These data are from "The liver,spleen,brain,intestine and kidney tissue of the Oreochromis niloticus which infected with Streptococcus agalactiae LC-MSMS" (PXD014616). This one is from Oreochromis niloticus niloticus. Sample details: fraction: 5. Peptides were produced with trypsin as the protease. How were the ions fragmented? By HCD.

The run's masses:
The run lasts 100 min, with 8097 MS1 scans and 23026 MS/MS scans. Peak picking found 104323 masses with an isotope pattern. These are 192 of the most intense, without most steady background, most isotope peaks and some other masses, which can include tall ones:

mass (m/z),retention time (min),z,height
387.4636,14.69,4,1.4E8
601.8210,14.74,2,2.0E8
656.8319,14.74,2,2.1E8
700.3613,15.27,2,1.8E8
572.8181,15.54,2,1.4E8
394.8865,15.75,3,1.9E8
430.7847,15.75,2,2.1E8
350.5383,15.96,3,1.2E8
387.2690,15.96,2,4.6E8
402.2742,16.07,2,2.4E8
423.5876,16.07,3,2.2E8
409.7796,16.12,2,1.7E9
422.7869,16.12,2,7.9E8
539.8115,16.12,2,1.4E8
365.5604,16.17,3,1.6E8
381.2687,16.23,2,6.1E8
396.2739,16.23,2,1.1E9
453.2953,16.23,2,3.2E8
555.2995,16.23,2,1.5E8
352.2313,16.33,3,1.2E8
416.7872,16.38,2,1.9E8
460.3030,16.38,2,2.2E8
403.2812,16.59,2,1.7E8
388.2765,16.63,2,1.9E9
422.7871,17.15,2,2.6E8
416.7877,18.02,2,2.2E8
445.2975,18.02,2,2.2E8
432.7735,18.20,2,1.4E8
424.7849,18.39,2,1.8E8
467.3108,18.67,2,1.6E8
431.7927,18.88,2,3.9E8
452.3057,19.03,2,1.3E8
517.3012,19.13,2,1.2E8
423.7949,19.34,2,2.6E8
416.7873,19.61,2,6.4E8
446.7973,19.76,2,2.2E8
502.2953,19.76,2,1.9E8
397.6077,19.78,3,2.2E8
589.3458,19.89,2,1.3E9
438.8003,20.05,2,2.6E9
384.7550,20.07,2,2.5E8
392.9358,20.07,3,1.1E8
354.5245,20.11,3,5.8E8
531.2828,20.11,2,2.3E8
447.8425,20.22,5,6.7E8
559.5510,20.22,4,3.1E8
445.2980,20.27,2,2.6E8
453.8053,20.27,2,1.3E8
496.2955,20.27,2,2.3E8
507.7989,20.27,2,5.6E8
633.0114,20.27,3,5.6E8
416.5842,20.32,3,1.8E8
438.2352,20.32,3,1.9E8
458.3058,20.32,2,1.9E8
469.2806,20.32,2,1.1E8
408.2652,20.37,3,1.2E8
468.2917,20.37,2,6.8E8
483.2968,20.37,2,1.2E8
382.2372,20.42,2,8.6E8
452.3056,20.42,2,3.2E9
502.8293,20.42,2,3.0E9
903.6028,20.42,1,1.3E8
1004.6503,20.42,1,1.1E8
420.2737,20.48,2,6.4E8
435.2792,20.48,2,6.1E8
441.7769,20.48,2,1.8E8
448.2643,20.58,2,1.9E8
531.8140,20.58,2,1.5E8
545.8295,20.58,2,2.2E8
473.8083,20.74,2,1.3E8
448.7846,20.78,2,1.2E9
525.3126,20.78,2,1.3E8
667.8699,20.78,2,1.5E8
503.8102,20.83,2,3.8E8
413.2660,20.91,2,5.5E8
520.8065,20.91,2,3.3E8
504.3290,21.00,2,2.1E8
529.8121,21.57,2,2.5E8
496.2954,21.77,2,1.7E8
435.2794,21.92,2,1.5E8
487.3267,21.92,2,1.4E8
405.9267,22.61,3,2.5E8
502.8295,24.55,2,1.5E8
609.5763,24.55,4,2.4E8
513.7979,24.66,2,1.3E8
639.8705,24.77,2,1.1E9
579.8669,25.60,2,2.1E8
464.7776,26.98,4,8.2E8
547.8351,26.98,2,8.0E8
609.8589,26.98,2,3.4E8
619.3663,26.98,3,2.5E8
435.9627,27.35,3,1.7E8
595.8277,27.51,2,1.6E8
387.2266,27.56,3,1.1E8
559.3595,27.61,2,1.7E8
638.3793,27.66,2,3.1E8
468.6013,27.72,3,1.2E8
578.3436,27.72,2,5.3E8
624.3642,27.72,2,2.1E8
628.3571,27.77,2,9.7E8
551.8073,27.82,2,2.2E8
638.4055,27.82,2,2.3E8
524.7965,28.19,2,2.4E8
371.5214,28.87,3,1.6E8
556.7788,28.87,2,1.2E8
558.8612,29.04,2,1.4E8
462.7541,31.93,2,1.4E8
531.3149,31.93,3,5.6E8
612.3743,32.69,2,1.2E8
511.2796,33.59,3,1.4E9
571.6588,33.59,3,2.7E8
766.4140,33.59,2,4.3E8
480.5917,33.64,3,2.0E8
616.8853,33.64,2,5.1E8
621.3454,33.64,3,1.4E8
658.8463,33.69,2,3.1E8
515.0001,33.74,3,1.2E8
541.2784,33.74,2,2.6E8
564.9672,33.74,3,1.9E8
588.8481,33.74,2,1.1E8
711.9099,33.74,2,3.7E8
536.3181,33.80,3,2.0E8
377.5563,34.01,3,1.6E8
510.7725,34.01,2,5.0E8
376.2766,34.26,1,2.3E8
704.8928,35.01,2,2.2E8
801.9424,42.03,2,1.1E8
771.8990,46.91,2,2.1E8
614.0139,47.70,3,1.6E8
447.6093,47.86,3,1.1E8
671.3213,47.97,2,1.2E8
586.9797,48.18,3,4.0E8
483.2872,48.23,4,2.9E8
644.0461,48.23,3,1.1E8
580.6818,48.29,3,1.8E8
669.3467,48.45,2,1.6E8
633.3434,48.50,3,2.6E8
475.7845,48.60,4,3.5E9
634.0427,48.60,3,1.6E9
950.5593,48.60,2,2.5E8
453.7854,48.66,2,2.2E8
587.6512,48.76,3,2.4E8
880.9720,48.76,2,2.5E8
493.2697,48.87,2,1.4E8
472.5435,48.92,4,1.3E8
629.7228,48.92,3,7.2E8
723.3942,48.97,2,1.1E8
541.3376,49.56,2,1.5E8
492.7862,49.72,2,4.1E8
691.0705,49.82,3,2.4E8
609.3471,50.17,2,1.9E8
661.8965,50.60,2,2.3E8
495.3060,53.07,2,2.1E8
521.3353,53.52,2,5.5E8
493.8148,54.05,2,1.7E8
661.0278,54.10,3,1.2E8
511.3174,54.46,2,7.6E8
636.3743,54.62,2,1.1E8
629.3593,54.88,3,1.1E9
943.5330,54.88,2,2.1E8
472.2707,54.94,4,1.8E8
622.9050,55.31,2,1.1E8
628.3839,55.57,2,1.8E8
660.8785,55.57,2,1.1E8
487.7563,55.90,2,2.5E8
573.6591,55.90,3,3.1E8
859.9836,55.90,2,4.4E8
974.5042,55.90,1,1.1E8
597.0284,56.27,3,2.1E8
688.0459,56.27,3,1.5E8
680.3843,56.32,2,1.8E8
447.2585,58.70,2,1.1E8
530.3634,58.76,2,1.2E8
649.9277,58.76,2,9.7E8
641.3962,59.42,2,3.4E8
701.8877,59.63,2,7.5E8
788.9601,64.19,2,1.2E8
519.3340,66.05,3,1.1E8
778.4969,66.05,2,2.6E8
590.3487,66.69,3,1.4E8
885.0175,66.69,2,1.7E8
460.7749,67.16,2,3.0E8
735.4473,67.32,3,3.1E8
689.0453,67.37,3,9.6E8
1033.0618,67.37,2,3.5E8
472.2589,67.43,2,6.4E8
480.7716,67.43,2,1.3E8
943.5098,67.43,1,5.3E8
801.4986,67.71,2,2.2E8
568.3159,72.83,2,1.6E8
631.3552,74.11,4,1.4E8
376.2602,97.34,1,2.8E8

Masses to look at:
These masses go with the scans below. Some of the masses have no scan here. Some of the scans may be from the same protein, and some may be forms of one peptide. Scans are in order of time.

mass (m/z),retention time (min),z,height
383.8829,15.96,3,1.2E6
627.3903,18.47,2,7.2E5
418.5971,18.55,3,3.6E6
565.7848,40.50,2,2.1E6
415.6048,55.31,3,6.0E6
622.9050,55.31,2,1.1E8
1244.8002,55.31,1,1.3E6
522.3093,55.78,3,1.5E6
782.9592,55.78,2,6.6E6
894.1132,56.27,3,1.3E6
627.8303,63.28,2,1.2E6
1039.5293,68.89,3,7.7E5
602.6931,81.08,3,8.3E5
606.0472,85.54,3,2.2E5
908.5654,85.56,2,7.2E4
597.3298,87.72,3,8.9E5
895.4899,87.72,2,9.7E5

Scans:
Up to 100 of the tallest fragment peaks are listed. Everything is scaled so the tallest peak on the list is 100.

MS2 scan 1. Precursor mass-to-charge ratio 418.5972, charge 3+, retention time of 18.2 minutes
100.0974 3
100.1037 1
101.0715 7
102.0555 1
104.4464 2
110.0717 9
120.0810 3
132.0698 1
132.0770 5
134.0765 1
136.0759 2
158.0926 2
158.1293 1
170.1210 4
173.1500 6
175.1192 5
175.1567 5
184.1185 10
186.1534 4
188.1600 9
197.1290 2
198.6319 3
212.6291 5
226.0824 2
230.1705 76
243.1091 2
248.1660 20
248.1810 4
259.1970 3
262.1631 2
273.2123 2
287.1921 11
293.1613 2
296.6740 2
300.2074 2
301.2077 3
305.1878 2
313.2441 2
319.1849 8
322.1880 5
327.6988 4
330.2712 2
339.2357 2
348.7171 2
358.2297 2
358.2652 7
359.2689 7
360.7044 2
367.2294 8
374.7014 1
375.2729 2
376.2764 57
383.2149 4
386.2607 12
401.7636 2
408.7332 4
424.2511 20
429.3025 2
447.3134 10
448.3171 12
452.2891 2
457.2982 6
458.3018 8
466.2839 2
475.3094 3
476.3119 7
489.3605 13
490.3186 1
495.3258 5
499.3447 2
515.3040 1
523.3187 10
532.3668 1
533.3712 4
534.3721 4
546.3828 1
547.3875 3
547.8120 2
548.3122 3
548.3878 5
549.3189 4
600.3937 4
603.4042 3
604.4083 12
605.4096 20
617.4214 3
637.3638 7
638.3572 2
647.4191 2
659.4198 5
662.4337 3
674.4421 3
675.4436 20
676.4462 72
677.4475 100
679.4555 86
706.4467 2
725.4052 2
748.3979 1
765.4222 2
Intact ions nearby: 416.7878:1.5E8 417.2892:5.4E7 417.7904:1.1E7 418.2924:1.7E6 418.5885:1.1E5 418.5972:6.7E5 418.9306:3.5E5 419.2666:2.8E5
Assignment: [TMT6plex]-HGVNQIK[TMT6plex]
Certainty: good, 95%
Peak labels: 376.2764 = y1, 489.3605 = y2, 617.4214 = y3, 367.2294 = b1, 184.1185 = b1^2+, 424.2511 = b2, 212.6291 = b2^2+, 523.3187 = b3, 262.1631 = b3^2+, 637.3638 = b4, 319.1849 = b4^2+, 765.4222 = b5, 383.2149 = b5^2+, 358.2652 = y1-H2O, 600.3937 = y3-NH3, 748.3979 = b5-NH3, 374.7014 = b5-NH3^2+, 339.2357 = a1, 495.3258 = a3, 101.0715 = immonium Q, 110.0717 = immonium H, 230.1705 = whole tag

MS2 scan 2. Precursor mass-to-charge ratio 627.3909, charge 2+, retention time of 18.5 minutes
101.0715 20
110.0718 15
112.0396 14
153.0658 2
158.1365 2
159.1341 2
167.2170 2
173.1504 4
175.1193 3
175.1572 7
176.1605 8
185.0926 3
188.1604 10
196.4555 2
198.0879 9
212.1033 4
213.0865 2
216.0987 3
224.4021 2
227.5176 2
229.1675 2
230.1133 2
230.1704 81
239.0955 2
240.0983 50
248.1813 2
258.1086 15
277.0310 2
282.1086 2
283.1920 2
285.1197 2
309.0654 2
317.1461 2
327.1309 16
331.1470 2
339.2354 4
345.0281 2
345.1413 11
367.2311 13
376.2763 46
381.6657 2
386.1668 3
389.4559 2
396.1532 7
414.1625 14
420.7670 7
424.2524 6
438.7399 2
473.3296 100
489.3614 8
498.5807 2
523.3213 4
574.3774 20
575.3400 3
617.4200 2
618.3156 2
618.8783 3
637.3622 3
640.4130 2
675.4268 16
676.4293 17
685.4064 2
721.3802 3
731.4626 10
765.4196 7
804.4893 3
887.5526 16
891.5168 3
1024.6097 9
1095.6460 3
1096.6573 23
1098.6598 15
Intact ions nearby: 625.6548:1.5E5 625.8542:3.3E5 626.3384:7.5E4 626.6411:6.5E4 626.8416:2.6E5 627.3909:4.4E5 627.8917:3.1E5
The same neutral mass as scan 1, at another charge and at about the same time. The peaks in common include that scan's b1, b2, b3, b4, b5, y1, y2 and y3.
Assignment: [TMT6plex]-HGVNQIK[TMT6plex]
Certainty: firm, 99%
Peak labels: 376.2763 = y1, 489.3614 = y2, 617.4200 = y3, 731.4626 = y4, 887.5526 = y6, 367.2311 = b1, 424.2524 = b2, 523.3213 = b3, 637.3622 = b4, 765.4196 = b5, 339.2354 = a1, 618.8783 = precursor-NH3^2+, 101.0715 = immonium Q, 110.0718 = immonium H, 230.1704 = whole tag

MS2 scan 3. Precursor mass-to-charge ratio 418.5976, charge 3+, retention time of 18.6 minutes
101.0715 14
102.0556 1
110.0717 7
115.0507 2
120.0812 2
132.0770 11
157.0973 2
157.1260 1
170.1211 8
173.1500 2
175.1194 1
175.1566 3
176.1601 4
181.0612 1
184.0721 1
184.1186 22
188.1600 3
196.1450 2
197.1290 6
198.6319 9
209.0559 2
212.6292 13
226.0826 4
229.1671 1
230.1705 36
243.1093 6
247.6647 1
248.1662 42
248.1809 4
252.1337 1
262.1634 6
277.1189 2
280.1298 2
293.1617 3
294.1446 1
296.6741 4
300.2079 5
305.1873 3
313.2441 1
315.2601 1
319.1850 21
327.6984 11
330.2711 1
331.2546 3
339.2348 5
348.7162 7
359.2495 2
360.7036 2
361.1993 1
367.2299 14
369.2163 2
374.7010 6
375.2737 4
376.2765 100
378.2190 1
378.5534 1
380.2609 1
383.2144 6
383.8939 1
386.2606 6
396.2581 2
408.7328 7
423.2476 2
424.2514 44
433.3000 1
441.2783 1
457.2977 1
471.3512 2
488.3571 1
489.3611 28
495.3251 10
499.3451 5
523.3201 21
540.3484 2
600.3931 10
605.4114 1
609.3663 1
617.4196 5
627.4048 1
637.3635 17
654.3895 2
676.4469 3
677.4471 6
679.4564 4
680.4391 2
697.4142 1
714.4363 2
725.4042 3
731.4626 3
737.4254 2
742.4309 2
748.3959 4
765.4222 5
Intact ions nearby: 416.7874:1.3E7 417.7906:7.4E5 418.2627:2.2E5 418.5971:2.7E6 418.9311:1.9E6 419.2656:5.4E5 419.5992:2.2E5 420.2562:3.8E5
The same precursor as scan 1 and at about the same time. The peaks in common include that scan's b3^2+, b4, b4^2+, b5, b5^2+, y1, y2 and y3.
Assignment: [TMT6plex]-HGVNQIK[TMT6plex]
Certainty: firm, 99%
Peak labels: 376.2765 = y1, 489.3611 = y2, 617.4196 = y3, 731.4626 = y4, 367.2299 = b1, 184.1186 = b1^2+, 424.2514 = b2, 212.6292 = b2^2+, 523.3201 = b3, 262.1634 = b3^2+, 637.3635 = b4, 319.1850 = b4^2+, 765.4222 = b5, 383.2144 = b5^2+, 359.2495 = y1-NH3, 471.3512 = y2-H2O, 600.3931 = y3-NH3, 714.4363 = y4-NH3, 748.3959 = b5-NH3, 374.7010 = b5-NH3^2+, 339.2348 = a1, 396.2581 = a2, 495.3251 = a3, 609.3663 = a4, 737.4254 = a5, 157.0973 = int. GV, 243.1093 = int. NQ, 101.0715 = immonium Q, 110.0717 = immonium H, 230.1705 = whole tag

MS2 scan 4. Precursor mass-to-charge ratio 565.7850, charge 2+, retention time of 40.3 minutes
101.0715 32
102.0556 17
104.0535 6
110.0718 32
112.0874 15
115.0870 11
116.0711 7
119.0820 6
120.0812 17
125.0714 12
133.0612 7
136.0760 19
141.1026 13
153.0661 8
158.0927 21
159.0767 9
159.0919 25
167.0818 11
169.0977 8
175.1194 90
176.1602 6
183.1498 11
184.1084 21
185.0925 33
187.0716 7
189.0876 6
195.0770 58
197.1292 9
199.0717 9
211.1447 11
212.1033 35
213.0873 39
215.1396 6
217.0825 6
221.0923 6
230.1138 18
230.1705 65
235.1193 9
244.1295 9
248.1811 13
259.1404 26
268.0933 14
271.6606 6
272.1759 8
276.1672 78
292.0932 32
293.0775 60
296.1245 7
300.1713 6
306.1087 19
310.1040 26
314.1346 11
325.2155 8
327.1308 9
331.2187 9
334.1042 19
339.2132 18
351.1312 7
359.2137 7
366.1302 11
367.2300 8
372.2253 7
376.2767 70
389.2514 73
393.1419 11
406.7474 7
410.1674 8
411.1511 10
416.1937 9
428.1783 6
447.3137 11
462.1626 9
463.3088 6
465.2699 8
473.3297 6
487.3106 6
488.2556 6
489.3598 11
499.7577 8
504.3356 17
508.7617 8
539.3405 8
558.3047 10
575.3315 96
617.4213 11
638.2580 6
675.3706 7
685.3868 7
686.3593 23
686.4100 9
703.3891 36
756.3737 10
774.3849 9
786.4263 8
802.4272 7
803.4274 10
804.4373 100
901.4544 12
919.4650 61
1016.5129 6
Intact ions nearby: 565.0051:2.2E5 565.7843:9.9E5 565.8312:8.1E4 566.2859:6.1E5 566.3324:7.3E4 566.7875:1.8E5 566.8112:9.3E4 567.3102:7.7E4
Assignment: NPDTQWLTR
Certainty: firm, 99%
Peak labels: 175.1194 = y1, 276.1672 = y2, 389.2514 = y3, 575.3315 = y4, 703.3891 = y5, 804.4373 = y6, 919.4650 = y7, 1016.5129 = y8, 508.7617 = y8^2+, 212.1033 = b2, 327.1308 = b3, 428.1783 = b4, 158.0927 = y1-NH3, 259.1404 = y2-NH3, 372.2253 = y3-NH3, 558.3047 = y4-NH3, 686.3593 = y5-NH3, 786.4263 = y6-H2O, 901.4544 = y7-H2O, 499.7577 = y8-H2O^2+, 195.0770 = b2-NH3, 310.1040 = b3-NH3, 410.1674 = b4-H2O, 411.1511 = b4-NH3, 184.1084 = a2, 185.0925 = int. PD-CO, 189.0876 = int. DT-CO, 197.1292 = int. LT-H2O, 199.0717 = int. DT-H2O, 213.0873 = int. PD, 215.1396 = int. LT, 217.0825 = int. DT, 230.1138 = int. TQ, 272.1759 = int. WL-CO, 296.1245 = int. PDT-H2O, 300.1713 = int. WL, 314.1346 = int. PDT, 416.1937 = int. TQW, 101.0715 = immonium Q, 112.0874 = immonium R-NH3, 159.0919 = immonium W

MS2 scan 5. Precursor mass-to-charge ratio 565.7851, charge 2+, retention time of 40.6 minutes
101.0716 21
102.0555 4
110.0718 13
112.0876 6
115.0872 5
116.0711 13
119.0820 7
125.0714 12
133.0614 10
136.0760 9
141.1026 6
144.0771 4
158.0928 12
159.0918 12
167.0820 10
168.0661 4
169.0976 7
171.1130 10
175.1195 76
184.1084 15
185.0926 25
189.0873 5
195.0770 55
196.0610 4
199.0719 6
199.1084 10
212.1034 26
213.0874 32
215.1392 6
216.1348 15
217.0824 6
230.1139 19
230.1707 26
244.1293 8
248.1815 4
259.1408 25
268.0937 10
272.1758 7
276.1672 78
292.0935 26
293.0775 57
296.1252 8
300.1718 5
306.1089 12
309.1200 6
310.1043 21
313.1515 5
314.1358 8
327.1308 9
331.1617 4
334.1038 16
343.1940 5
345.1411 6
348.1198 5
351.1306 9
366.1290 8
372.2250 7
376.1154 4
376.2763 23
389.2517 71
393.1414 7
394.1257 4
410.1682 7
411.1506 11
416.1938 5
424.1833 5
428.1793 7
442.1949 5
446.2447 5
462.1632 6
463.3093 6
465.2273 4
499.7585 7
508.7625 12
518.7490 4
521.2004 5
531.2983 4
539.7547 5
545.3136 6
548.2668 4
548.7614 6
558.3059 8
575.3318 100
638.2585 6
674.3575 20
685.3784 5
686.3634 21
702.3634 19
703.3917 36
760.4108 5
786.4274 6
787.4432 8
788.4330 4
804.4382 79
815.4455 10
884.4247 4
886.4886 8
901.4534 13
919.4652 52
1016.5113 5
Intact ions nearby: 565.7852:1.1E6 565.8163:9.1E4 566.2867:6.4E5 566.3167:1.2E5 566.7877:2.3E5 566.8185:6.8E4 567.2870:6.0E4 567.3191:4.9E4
The same precursor as scan 4 and at about the same time. Recurring here: scan 4's y2, y3, y4, y5, y6, y7, y8 and y8^2+.
Assignment: NPDTQWLTR
Certainty: firm, 99%
Peak labels: 175.1195 = y1, 276.1672 = y2, 389.2517 = y3, 575.3318 = y4, 703.3917 = y5, 804.4382 = y6, 919.4652 = y7, 1016.5113 = y8, 508.7625 = y8^2+, 212.1034 = b2, 327.1308 = b3, 428.1793 = b4, 158.0928 = y1-NH3, 259.1408 = y2-NH3, 372.2250 = y3-NH3, 558.3059 = y4-NH3, 685.3784 = y5-H2O, 686.3634 = y5-NH3, 343.1940 = y5-H2O^2+, 786.4274 = y6-H2O, 901.4534 = y7-H2O, 499.7585 = y8-H2O^2+, 195.0770 = b2-NH3, 309.1200 = b3-H2O, 310.1043 = b3-NH3, 410.1682 = b4-H2O, 411.1506 = b4-NH3, 184.1084 = a2, 185.0926 = int. PD-CO, 189.0873 = int. DT-CO, 199.0719 = int. DT-H2O, 213.0874 = int. PD, 215.1392 = int. LT, 217.0824 = int. DT, 230.1139 = int. TQ, 272.1758 = int. WL-CO, 296.1252 = int. PDT-H2O, 300.1718 = int. WL, 314.1358 = int. PDT, 345.1411 = int. DTQ, 416.1938 = int. TQW, 442.1949 = int. PDTQ, 101.0716 = immonium Q, 112.0876 = immonium R-NH3, 159.0918 = immonium W

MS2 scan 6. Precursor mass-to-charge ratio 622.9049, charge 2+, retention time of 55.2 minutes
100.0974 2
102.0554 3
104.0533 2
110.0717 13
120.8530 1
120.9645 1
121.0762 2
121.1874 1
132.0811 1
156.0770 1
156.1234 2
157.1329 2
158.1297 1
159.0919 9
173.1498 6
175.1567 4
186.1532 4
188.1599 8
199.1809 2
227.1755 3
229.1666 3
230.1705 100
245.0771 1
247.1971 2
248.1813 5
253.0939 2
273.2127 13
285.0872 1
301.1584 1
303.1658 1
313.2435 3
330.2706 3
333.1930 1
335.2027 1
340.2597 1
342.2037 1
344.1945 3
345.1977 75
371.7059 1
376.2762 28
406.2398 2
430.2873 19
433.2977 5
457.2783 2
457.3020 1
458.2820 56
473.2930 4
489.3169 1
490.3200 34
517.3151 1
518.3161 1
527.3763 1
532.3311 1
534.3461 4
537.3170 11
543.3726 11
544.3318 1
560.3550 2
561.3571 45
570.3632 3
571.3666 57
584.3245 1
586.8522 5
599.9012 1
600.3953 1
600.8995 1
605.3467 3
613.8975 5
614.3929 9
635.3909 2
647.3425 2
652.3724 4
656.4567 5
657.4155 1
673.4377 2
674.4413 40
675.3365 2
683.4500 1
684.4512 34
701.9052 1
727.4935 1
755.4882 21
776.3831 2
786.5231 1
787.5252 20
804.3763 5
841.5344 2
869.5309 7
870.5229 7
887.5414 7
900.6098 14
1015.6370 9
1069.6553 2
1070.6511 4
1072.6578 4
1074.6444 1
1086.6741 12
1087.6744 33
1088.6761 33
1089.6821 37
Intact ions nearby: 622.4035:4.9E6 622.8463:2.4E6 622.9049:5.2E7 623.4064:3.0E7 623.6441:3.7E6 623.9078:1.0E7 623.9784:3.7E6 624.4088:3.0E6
Assignment: [TMT6plex]-DLLLANK[TMT6plex]
Certainty: firm, 99%
Peak labels: 376.2762 = y1, 490.3200 = y2, 561.3571 = y3, 674.4413 = y4, 787.5252 = y5, 900.6098 = y6, 345.1977 = b1, 458.2820 = b2, 571.3666 = b3, 684.4512 = b4, 755.4882 = b5, 869.5309 = b6, 473.2930 = y2-NH3, 544.3318 = y3-NH3, 657.4155 = y4-NH3, 430.2873 = a2, 543.3726 = a3, 656.4567 = a4, 727.4935 = a5, 841.5344 = a6, 613.8975 = precursor-H2O^2+, 614.3929 = precursor-NH3^2+, 199.1809 = int. LL-CO, 227.1755 = int. LL, 340.2597 = int. LLL, 230.1705 = whole tag

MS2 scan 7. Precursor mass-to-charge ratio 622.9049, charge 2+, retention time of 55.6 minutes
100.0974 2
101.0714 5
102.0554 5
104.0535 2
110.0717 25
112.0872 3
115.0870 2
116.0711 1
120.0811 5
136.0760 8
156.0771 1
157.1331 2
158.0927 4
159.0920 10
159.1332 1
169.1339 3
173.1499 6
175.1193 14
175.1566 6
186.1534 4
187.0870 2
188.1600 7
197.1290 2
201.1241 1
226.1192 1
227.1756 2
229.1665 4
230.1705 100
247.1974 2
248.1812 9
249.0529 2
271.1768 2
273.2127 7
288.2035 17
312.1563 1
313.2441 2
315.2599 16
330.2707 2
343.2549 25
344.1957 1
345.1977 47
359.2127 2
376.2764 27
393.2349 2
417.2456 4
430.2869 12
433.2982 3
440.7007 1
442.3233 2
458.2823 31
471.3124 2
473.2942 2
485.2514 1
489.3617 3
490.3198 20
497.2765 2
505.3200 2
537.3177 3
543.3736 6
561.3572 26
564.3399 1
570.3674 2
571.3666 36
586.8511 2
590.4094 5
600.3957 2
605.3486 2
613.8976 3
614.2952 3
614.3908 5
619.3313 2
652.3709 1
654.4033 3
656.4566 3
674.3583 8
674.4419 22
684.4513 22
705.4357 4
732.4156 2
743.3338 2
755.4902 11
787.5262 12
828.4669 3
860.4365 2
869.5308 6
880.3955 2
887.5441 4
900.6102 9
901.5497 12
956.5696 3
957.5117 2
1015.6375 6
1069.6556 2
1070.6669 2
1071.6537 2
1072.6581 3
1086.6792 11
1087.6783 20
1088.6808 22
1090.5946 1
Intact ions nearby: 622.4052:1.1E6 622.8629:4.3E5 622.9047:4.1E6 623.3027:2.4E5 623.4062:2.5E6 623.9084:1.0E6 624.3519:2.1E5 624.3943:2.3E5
Same precursor as scan 6 and at about the same time. Recurring here: scan 6's b5, b6, y1, y2, y3, y4, y5 and y6.
Assignment: [TMT6plex]-DLLLANK[TMT6plex]
Certainty: firm, 98%
Peak labels: 376.2764 = y1, 490.3198 = y2, 561.3572 = y3, 674.4419 = y4, 787.5262 = y5, 900.6102 = y6, 345.1977 = b1, 458.2823 = b2, 571.3666 = b3, 684.4513 = b4, 755.4902 = b5, 869.5308 = b6, 473.2942 = y2-NH3, 430.2869 = a2, 543.3736 = a3, 656.4566 = a4, 613.8976 = precursor-H2O^2+, 614.3908 = precursor-NH3^2+, 230.1705 = whole tag

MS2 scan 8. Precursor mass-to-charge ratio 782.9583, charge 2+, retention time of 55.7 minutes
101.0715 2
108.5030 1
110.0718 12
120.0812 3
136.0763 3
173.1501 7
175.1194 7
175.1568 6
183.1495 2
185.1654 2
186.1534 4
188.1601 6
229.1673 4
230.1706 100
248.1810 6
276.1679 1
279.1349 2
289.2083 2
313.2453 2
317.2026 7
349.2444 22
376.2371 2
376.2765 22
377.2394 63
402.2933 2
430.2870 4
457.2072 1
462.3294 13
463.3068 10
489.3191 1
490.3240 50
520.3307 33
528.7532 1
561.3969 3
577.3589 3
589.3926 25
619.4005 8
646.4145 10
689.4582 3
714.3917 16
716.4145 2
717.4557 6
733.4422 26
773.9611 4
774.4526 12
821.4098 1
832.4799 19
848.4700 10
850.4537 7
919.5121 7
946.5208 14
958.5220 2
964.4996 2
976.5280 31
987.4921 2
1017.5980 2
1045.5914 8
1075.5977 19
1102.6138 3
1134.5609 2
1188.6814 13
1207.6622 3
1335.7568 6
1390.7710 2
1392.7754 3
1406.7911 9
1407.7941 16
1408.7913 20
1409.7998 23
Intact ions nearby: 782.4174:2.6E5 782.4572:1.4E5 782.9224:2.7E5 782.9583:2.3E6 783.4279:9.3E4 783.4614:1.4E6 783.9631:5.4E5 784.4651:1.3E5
Assignment: [TMT6plex]-FIVGADNVGSK[TMT6plex]
Certainty: firm, 99%
Peak labels: 376.2765 = y1, 463.3068 = y2, 520.3307 = y3, 619.4005 = y4, 733.4422 = y5, 848.4700 = y6, 919.5121 = y7, 976.5280 = y8, 1075.5977 = y9, 1188.6814 = y10, 377.2394 = b1, 490.3240 = b2, 589.3926 = b3, 646.4145 = b4, 717.4557 = b5, 832.4799 = b6, 946.5208 = b7, 1045.5914 = b8, 1102.6138 = b9, 716.4145 = y5-NH3, 958.5220 = y8-H2O, 349.2444 = a1, 462.3294 = a2, 561.3969 = a3, 689.4582 = a5, 1017.5980 = a8, 773.9611 = precursor-H2O^2+, 774.4526 = precursor-NH3^2+, 120.0812 = immonium F, 230.1706 = whole tag

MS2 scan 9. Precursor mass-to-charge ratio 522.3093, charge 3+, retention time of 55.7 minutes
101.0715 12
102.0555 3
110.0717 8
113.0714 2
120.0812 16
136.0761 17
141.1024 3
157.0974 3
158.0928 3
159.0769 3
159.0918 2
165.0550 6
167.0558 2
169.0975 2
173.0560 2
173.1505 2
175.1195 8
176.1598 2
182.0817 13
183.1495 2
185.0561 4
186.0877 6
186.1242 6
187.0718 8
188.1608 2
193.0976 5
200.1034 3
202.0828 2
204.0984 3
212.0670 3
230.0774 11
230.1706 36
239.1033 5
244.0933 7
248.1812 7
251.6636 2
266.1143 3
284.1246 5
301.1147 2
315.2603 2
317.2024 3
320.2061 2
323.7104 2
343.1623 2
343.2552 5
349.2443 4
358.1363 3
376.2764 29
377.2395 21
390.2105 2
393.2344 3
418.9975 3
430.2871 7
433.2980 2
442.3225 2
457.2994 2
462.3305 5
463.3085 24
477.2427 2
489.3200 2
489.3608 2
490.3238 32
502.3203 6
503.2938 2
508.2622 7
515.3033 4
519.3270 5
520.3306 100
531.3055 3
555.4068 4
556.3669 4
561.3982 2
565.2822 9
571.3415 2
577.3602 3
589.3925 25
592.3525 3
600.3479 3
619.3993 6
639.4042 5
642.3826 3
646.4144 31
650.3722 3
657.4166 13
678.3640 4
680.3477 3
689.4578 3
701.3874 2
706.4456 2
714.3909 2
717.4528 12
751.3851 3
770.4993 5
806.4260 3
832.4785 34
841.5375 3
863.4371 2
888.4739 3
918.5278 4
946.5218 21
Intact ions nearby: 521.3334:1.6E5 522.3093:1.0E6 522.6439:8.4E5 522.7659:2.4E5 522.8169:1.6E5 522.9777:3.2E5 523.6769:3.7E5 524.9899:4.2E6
Same neutral mass as scan 8, at another charge and at about the same time. Shared peaks include that scan's b4, b5, b6, b7, y1, y2, y3 and y4.
Assignment: [TMT6plex]-FIVGADNVGSK[TMT6plex]
Certainty: firm, 99%
Peak labels: 376.2764 = y1, 463.3085 = y2, 520.3306 = y3, 619.3993 = y4, 377.2395 = b1, 490.3238 = b2, 589.3925 = b3, 646.4144 = b4, 717.4528 = b5, 832.4785 = b6, 946.5218 = b7, 502.3203 = y3-H2O, 251.6636 = y3-H2O^2+, 349.2443 = a1, 462.3305 = a2, 561.3982 = a3, 689.4578 = a5, 918.5278 = a7, 157.0974 = int. VG, 159.0769 = int. AD-CO, 187.0718 = int. AD, 202.0828 = int. DN-CO, 230.0774 = int. DN, 244.0933 = int. GAD, 301.1147 = int. ADN, 343.1623 = int. VGAD, 358.1363 = int. GADN, 120.0812 = immonium F, 230.1706 = whole tag

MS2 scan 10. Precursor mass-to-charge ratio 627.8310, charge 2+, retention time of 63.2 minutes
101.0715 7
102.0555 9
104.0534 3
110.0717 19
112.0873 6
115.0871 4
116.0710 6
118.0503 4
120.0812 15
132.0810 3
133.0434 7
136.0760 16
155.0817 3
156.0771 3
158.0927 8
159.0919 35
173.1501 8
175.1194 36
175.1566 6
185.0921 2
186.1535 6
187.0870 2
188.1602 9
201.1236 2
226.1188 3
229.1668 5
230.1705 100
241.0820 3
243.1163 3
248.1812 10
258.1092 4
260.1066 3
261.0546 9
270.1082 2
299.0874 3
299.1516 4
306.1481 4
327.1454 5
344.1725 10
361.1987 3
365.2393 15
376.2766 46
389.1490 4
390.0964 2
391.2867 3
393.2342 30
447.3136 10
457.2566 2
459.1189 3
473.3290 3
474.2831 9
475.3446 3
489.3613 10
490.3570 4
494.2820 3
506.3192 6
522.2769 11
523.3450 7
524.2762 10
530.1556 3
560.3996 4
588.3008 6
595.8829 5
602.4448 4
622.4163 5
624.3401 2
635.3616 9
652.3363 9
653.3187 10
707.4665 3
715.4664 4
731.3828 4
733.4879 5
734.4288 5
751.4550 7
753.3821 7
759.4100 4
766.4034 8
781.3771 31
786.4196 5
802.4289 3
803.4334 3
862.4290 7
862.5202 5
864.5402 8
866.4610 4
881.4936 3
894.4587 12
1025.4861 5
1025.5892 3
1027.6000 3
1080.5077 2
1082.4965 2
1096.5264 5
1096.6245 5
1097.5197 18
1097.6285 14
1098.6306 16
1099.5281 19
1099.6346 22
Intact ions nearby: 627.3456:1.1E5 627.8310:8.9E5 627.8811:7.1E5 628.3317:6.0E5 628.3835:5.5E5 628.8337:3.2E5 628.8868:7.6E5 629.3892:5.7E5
Assignment: [TMT6plex]-YMQELWR
Certainty: firm, 98%
Peak labels: 175.1194 = y1, 361.1987 = y2, 474.2831 = y3, 731.3828 = y5, 862.4290 = y6, 393.2342 = b1, 524.2762 = b2, 652.3363 = b3, 781.3771 = b4, 894.4587 = b5, 158.0927 = y1-NH3, 344.1725 = y2-NH3, 457.2566 = y3-NH3, 365.2393 = a1, 624.3401 = a3, 753.3821 = a4, 866.4610 = a5, 389.1490 = int. MQE, 101.0715 = immonium Q, 102.0555 = immonium E, 104.0534 = immonium M, 112.0873 = immonium R-NH3, 136.0760 = immonium Y, 159.0919 = immonium W, 230.1705 = whole tag

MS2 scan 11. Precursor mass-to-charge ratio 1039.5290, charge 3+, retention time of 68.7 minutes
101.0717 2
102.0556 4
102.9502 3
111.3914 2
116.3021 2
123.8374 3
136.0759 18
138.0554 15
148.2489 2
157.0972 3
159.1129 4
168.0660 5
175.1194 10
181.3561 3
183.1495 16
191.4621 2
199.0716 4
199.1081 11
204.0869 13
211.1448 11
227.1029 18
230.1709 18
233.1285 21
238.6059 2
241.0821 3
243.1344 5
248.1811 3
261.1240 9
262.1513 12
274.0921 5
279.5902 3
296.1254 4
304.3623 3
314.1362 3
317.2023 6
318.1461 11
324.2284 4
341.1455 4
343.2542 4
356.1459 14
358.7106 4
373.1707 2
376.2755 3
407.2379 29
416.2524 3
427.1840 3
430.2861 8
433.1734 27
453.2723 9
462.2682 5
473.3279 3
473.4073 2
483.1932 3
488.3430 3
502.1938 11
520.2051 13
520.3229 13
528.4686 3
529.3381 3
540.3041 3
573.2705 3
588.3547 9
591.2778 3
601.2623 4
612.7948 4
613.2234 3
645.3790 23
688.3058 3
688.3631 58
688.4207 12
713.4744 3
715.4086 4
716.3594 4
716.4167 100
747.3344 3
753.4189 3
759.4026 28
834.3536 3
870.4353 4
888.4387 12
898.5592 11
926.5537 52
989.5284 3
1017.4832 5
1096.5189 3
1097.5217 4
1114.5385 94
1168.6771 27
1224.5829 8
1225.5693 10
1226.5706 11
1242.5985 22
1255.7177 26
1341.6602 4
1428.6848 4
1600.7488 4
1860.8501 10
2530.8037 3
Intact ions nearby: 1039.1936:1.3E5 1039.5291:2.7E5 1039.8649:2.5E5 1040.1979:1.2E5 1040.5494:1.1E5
Assignment: [TMT6plex]-SLGTGAPIIESPYGDSVQPEEAPESISR selected as M+1
Certainty: firm, 99%
Peak labels: 175.1194 = y1, 262.1513 = y2, 462.2682 = y4, 688.3631 = y6, 759.4026 = y7, 888.4387 = y8, 1017.4832 = y9, 1114.5385 = y10, 1242.5985 = y11, 1341.6602 = y12, 1428.6848 = y13, 1600.7488 = y15, 1860.8501 = y17, 317.2023 = b1, 430.2861 = b2, 588.3547 = b4, 645.3790 = b5, 716.4167 = b6, 926.5537 = b8, 1168.6771 = b10, 1255.7177 = b11, 870.4353 = y8-H2O, 1096.5189 = y10-H2O, 1097.5217 = y10-NH3, 1224.5829 = y11-H2O, 1225.5693 = y11-NH3, 612.7948 = y11-H2O^2+, 688.4207 = a6, 898.5592 = a8, 183.1495 = int. PI-CO, 199.1081 = int. PE-CO, 211.1448 = int. PI, 227.1029 = int. PE, 233.1285 = int. PY-CO, 243.1344 = int. IE, 261.1240 = int. PY, 296.1254 = int. ESP-H2O, 314.1362 = int. ESP, 318.1461 = int. PYG, 324.2284 = int. PII, 356.1459 = int. PEE, 427.1840 = int. PEEA, 433.1734 = int. PYGD, 453.2723 = int. PIIE, 520.2051 = int. PYGDS, 540.3041 = int. PIIES, 101.0717 = immonium Q, 102.0556 = immonium E, 136.0759 = immonium Y, 230.1709 = whole tag, 1226.5706 = y11-NH3 iso1

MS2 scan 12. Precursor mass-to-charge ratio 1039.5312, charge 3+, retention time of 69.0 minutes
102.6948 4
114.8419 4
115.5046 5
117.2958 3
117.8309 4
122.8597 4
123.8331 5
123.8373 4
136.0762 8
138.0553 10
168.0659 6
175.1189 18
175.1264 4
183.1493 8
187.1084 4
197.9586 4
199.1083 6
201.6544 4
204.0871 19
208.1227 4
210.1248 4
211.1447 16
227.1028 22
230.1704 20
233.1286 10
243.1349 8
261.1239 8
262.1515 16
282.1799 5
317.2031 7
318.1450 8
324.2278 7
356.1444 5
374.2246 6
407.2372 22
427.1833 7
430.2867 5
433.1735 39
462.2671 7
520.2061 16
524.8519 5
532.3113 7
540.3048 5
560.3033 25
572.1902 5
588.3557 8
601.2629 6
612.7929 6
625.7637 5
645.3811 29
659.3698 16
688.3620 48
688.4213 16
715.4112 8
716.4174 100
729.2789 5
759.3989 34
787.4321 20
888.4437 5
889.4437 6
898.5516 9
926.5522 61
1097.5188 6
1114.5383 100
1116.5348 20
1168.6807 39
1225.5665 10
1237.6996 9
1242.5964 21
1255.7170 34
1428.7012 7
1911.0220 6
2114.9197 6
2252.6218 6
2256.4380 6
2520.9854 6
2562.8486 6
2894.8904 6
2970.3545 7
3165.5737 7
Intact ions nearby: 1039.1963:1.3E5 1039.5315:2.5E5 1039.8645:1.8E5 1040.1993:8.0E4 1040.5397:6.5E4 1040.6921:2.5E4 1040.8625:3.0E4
Assignment: [TMT6plex]-SLGTGAPIIESPYGDSVQPEEAPESISR selected as M+1
Certainty: firm, 99%
Peak labels: 175.1189 = y1, 262.1515 = y2, 462.2671 = y4, 688.3620 = y6, 759.3989 = y7, 888.4437 = y8, 1114.5383 = y10, 1242.5964 = y11, 1428.7012 = y13, 317.2031 = b1, 430.2867 = b2, 588.3557 = b4, 645.3811 = b5, 716.4174 = b6, 926.5522 = b8, 1168.6807 = b10, 1255.7170 = b11, 1097.5188 = y10-NH3, 1225.5665 = y11-NH3, 612.7929 = y11-H2O^2+, 1237.6996 = b11-H2O, 688.4213 = a6, 898.5516 = a8, 183.1493 = int. PI-CO, 187.1084 = int. SV, 199.1083 = int. PE-CO, 211.1447 = int. PI, 227.1028 = int. PE, 233.1286 = int. PY-CO, 243.1349 = int. IE, 261.1239 = int. PY, 282.1799 = int. API, 318.1450 = int. PYG, 324.2278 = int. PII, 356.1444 = int. PEE, 427.1833 = int. PEEA, 433.1735 = int. PYGD, 520.2061 = int. PYGDS, 540.3048 = int. PIIES, 136.0762 = immonium Y, 230.1704 = whole tag, 889.4437 = y8 iso1

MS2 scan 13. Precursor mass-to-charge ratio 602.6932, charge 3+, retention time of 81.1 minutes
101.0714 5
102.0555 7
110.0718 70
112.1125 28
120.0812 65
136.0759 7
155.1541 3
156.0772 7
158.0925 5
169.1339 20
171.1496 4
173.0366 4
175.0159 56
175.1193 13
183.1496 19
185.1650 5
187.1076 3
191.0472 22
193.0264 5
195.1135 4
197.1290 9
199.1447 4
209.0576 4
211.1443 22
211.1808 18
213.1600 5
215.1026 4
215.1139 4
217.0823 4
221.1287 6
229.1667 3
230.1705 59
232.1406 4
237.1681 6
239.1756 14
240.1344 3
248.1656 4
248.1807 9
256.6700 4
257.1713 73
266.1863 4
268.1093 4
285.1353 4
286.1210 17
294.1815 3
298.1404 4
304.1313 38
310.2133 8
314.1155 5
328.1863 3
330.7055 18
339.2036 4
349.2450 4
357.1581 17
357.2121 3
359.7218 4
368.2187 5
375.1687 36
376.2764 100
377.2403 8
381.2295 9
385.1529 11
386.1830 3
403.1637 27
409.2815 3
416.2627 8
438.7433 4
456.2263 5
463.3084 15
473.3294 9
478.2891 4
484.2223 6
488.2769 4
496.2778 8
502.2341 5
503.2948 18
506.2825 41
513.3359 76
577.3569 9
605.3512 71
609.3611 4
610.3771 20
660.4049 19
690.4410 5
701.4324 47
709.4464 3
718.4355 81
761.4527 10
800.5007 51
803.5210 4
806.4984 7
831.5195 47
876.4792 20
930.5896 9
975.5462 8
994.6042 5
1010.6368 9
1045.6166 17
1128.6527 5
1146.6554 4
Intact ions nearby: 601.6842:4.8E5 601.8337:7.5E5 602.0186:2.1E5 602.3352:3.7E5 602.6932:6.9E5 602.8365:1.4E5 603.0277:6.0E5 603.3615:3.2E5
Assignment: [TMT6plex]-FEVILVDTFHK[TMT6plex]
Certainty: firm, 99%
Peak labels: 376.2764 = y1, 513.3359 = y2, 257.1713 = y2^2+, 660.4049 = y3, 330.7055 = y3^2+, 761.4527 = y4, 381.2295 = y4^2+, 876.4792 = y5, 438.7433 = y5^2+, 975.5462 = y6, 488.2769 = y6^2+, 377.2403 = b1, 506.2825 = b2, 605.3512 = b3, 718.4355 = b4, 831.5195 = b5, 930.5896 = b6, 1045.6166 = b7, 1146.6554 = b8, 1128.6527 = b8-H2O, 349.2450 = a1, 478.2891 = a2, 577.3569 = a3, 690.4410 = a4, 803.5210 = a5, 185.1650 = int. VI-CO, 187.1076 = int. VD-CO, 213.1600 = int. VI, 215.1026 = int. VD, 217.0823 = int. DT, 285.1353 = int. FH, 328.1863 = int. LVD, 386.1830 = int. TFH, 102.0555 = immonium E, 110.0718 = immonium H, 120.0812 = immonium F, 230.1705 = whole tag

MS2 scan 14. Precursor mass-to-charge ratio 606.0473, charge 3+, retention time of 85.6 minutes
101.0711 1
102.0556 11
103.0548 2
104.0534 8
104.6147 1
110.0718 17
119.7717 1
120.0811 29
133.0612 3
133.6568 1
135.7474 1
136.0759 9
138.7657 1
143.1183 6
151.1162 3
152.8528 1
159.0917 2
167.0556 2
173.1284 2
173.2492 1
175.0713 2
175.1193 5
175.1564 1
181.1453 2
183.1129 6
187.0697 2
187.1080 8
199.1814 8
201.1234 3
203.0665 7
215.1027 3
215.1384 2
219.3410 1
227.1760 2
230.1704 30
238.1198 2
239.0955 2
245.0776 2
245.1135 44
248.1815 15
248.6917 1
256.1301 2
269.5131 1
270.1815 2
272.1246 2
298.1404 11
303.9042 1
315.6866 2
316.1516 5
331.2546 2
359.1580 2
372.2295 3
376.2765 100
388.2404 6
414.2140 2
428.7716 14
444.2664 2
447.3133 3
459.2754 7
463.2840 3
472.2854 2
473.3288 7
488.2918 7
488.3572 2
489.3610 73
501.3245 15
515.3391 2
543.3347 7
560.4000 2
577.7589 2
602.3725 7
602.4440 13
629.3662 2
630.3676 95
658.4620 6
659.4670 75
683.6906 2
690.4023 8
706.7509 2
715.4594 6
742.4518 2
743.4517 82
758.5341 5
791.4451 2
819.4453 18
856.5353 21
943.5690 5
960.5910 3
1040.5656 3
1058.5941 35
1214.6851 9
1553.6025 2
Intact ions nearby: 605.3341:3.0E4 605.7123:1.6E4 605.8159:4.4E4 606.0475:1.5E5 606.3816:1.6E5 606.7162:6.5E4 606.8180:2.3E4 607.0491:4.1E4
Assignment: [TMT6plex]-GTIEILSDVGLIK[TMT6plex]
Certainty: firm, 99%
Peak labels: 376.2765 = y1, 489.3610 = y2, 602.4440 = y3, 659.4670 = y4, 758.5341 = y5, 960.5910 = y7, 388.2404 = b2, 501.3245 = b3, 630.3676 = b4, 743.4517 = b5, 856.5353 = b6, 943.5690 = b7, 1058.5941 = b8, 1214.6851 = b10, 428.7716 = y6-NH3^2+, 472.2854 = y7-NH3^2+, 473.3288 = a3, 602.3725 = a4, 715.4594 = a5, 173.1284 = int. LS-CO, 175.0713 = int. SD-CO, 183.1129 = int. LS-H2O, 187.1080 = int. DV-CO, 199.1814 = int. IL-CO, 201.1234 = int. LS, 203.0665 = int. SD, 215.1027 = int. DV, 215.1384 = int. TI, 227.1760 = int. IL, 270.1815 = int. VGL, 272.1246 = int. DVG, 298.1404 = int. LSD-H2O, 316.1516 = int. LSD, 359.1580 = int. SDVG, 102.0556 = immonium E, 230.1704 = whole tag

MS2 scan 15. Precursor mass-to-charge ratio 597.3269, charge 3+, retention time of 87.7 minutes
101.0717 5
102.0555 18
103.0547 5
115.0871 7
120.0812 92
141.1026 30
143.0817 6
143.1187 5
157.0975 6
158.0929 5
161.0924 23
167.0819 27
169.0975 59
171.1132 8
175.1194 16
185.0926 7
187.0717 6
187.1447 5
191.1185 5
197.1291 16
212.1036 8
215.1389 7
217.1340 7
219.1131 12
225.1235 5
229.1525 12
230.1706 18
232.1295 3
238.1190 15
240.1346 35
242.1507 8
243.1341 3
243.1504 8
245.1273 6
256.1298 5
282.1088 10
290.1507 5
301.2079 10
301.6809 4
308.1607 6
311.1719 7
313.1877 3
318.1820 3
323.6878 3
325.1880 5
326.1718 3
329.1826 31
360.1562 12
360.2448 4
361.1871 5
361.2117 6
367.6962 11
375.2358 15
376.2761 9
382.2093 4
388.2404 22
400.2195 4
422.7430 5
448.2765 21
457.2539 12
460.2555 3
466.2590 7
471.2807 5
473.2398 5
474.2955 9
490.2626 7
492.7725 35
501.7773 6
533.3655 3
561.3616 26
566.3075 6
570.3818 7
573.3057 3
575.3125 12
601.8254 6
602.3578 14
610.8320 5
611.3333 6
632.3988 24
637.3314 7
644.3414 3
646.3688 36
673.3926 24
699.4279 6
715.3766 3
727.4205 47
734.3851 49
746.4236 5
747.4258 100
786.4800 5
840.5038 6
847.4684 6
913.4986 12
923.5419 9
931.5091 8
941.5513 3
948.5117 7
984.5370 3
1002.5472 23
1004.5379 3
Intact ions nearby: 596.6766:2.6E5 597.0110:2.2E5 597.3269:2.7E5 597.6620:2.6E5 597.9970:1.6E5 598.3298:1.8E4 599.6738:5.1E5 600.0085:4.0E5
Assignment: [TMT6plex]-AFLADPSAFAVAAPAAA
Certainty: firm, 99%
Peak labels: 161.0924 = y2, 232.1295 = y3, 329.1826 = y4, 400.2195 = y5, 301.2079 = b1, 448.2765 = b2, 561.3616 = b3, 632.3988 = b4, 747.4258 = b5, 931.5091 = b7, 1002.5472 = b8, 143.0817 = y2-H2O, 311.1719 = y4-H2O, 913.4986 = b7-H2O, 984.5370 = b8-H2O, 533.3655 = a3, 238.1190 = int. PSA-H2O, 240.1346 = int. AAP, 242.1507 = int. AVA, 256.1298 = int. PSA, 290.1507 = int. AFA, 313.1877 = int. AVAA, 318.1820 = int. FAV, 573.3057 = int. PSAFAV, 120.0812 = immonium F, 230.1706 = whole tag

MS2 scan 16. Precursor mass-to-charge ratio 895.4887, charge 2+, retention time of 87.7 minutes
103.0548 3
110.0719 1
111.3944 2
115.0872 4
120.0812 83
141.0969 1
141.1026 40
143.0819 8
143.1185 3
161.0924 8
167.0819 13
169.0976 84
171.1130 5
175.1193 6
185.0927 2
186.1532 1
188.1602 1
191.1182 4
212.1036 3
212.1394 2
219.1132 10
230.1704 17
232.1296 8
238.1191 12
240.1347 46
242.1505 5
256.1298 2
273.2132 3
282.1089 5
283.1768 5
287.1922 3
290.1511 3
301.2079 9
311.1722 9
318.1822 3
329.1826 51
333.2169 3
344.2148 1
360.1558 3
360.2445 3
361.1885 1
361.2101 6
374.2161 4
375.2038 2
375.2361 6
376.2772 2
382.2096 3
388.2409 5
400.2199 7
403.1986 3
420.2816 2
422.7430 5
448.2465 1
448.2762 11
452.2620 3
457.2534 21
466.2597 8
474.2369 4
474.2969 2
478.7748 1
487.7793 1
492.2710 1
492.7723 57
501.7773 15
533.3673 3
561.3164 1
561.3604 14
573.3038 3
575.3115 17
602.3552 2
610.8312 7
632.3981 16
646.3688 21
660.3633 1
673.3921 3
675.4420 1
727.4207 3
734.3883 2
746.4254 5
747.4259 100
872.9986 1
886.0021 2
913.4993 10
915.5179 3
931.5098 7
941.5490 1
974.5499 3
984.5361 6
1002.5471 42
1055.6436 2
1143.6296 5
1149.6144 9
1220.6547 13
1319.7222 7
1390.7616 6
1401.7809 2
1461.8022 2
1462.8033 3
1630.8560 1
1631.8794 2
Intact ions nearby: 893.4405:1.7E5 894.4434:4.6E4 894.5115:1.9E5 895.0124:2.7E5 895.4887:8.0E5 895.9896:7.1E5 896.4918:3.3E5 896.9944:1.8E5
Same neutral mass as scan 15, in a different charge state and at about the same time. The peaks in common include scan 15's b4, b5, b7, b8, y2, y3, y4 and y5.
Assignment: [TMT6plex]-AFLADPSAFAVAAPAAA
Certainty: firm, 99%
Peak labels: 161.0924 = y2, 232.1296 = y3, 329.1826 = y4, 400.2199 = y5, 301.2079 = b1, 448.2762 = b2, 561.3604 = b3, 632.3981 = b4, 747.4259 = b5, 931.5098 = b7, 1002.5471 = b8, 1149.6144 = b9, 1220.6547 = b10, 1319.7222 = b11, 1390.7616 = b12, 1461.8022 = b13, 143.0819 = y2-H2O, 311.1722 = y4-H2O, 913.4993 = b7-H2O, 984.5361 = b8-H2O, 273.2132 = a1, 420.2816 = a2, 533.3673 = a3, 974.5499 = a8, 141.1026 = int. AP-CO, 143.1185 = int. AV-CO, 167.0819 = int. PS-H2O, 169.0976 = int. AP, 171.1130 = int. AV, 185.0927 = int. PS, 191.1182 = int. AF-CO, 219.1132 = int. AF, 238.1191 = int. PSA-H2O, 240.1347 = int. AAP, 242.1505 = int. AVA, 256.1298 = int. PSA, 290.1511 = int. AFA, 318.1822 = int. FAV, 403.1986 = int. PSAF, 474.2369 = int. PSAFA, 573.3038 = int. PSAFAV, 120.0812 = immonium F, 230.1704 = whole tag, 1462.8033 = b13 iso1

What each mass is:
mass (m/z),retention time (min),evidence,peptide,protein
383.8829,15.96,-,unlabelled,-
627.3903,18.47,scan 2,[TMT6plex]-HGVNQIK[TMT6plex],RPL15
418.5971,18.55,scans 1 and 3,[TMT6plex]-HGVNQIK[TMT6plex],RPL15
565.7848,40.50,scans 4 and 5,NPDTQWLTR,RPL15
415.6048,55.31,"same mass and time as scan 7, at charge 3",[TMT6plex]-DLLLANK[TMT6plex],RPLP0
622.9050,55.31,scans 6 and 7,[TMT6plex]-DLLLANK[TMT6plex],RPLP0
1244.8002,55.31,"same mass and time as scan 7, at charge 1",[TMT6plex]-DLLLANK[TMT6plex],RPLP0
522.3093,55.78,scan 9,[TMT6plex]-FIVGADNVGSK[TMT6plex],RPLP0
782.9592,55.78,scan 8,[TMT6plex]-FIVGADNVGSK[TMT6plex],RPLP0
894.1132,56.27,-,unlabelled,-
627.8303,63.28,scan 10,[TMT6plex]-YMQELWR,RPL15
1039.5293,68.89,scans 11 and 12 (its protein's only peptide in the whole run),[TMT6plex]-SLGTGAPIIESPYGDSVQPEEAPESISR selected as M+1,CSTF2 (rests on one peptide)
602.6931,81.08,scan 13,[TMT6plex]-FEVILVDTFHK[TMT6plex],RPL15
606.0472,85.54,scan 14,[TMT6plex]-GTIEILSDVGLIK[TMT6plex],RPLP0
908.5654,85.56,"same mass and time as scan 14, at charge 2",[TMT6plex]-GTIEILSDVGLIK[TMT6plex],RPLP0
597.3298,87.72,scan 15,[TMT6plex]-AFLADPSAFAVAAPAAA,RPLP0
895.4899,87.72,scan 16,[TMT6plex]-AFLADPSAFAVAAPAAA,RPLP0

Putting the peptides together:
- Scans 1, 2, 3, 4, 5, 10 and 13: 4 peptides of Ribosomal protein L15 (RPL15, I3JVR4). These scans cover residues 6-12, 87-93, 130-140 and 145-153 of its 204 residues.
- Scans 6, 7, 8, 9, 14, 15 and 16: 4 peptides of 60S acidic ribosomal protein P0 (RPLP0, I3KTM3). These scans cover residues 28-38, 100-106, 150-162 and 267-283 of its 315 residues.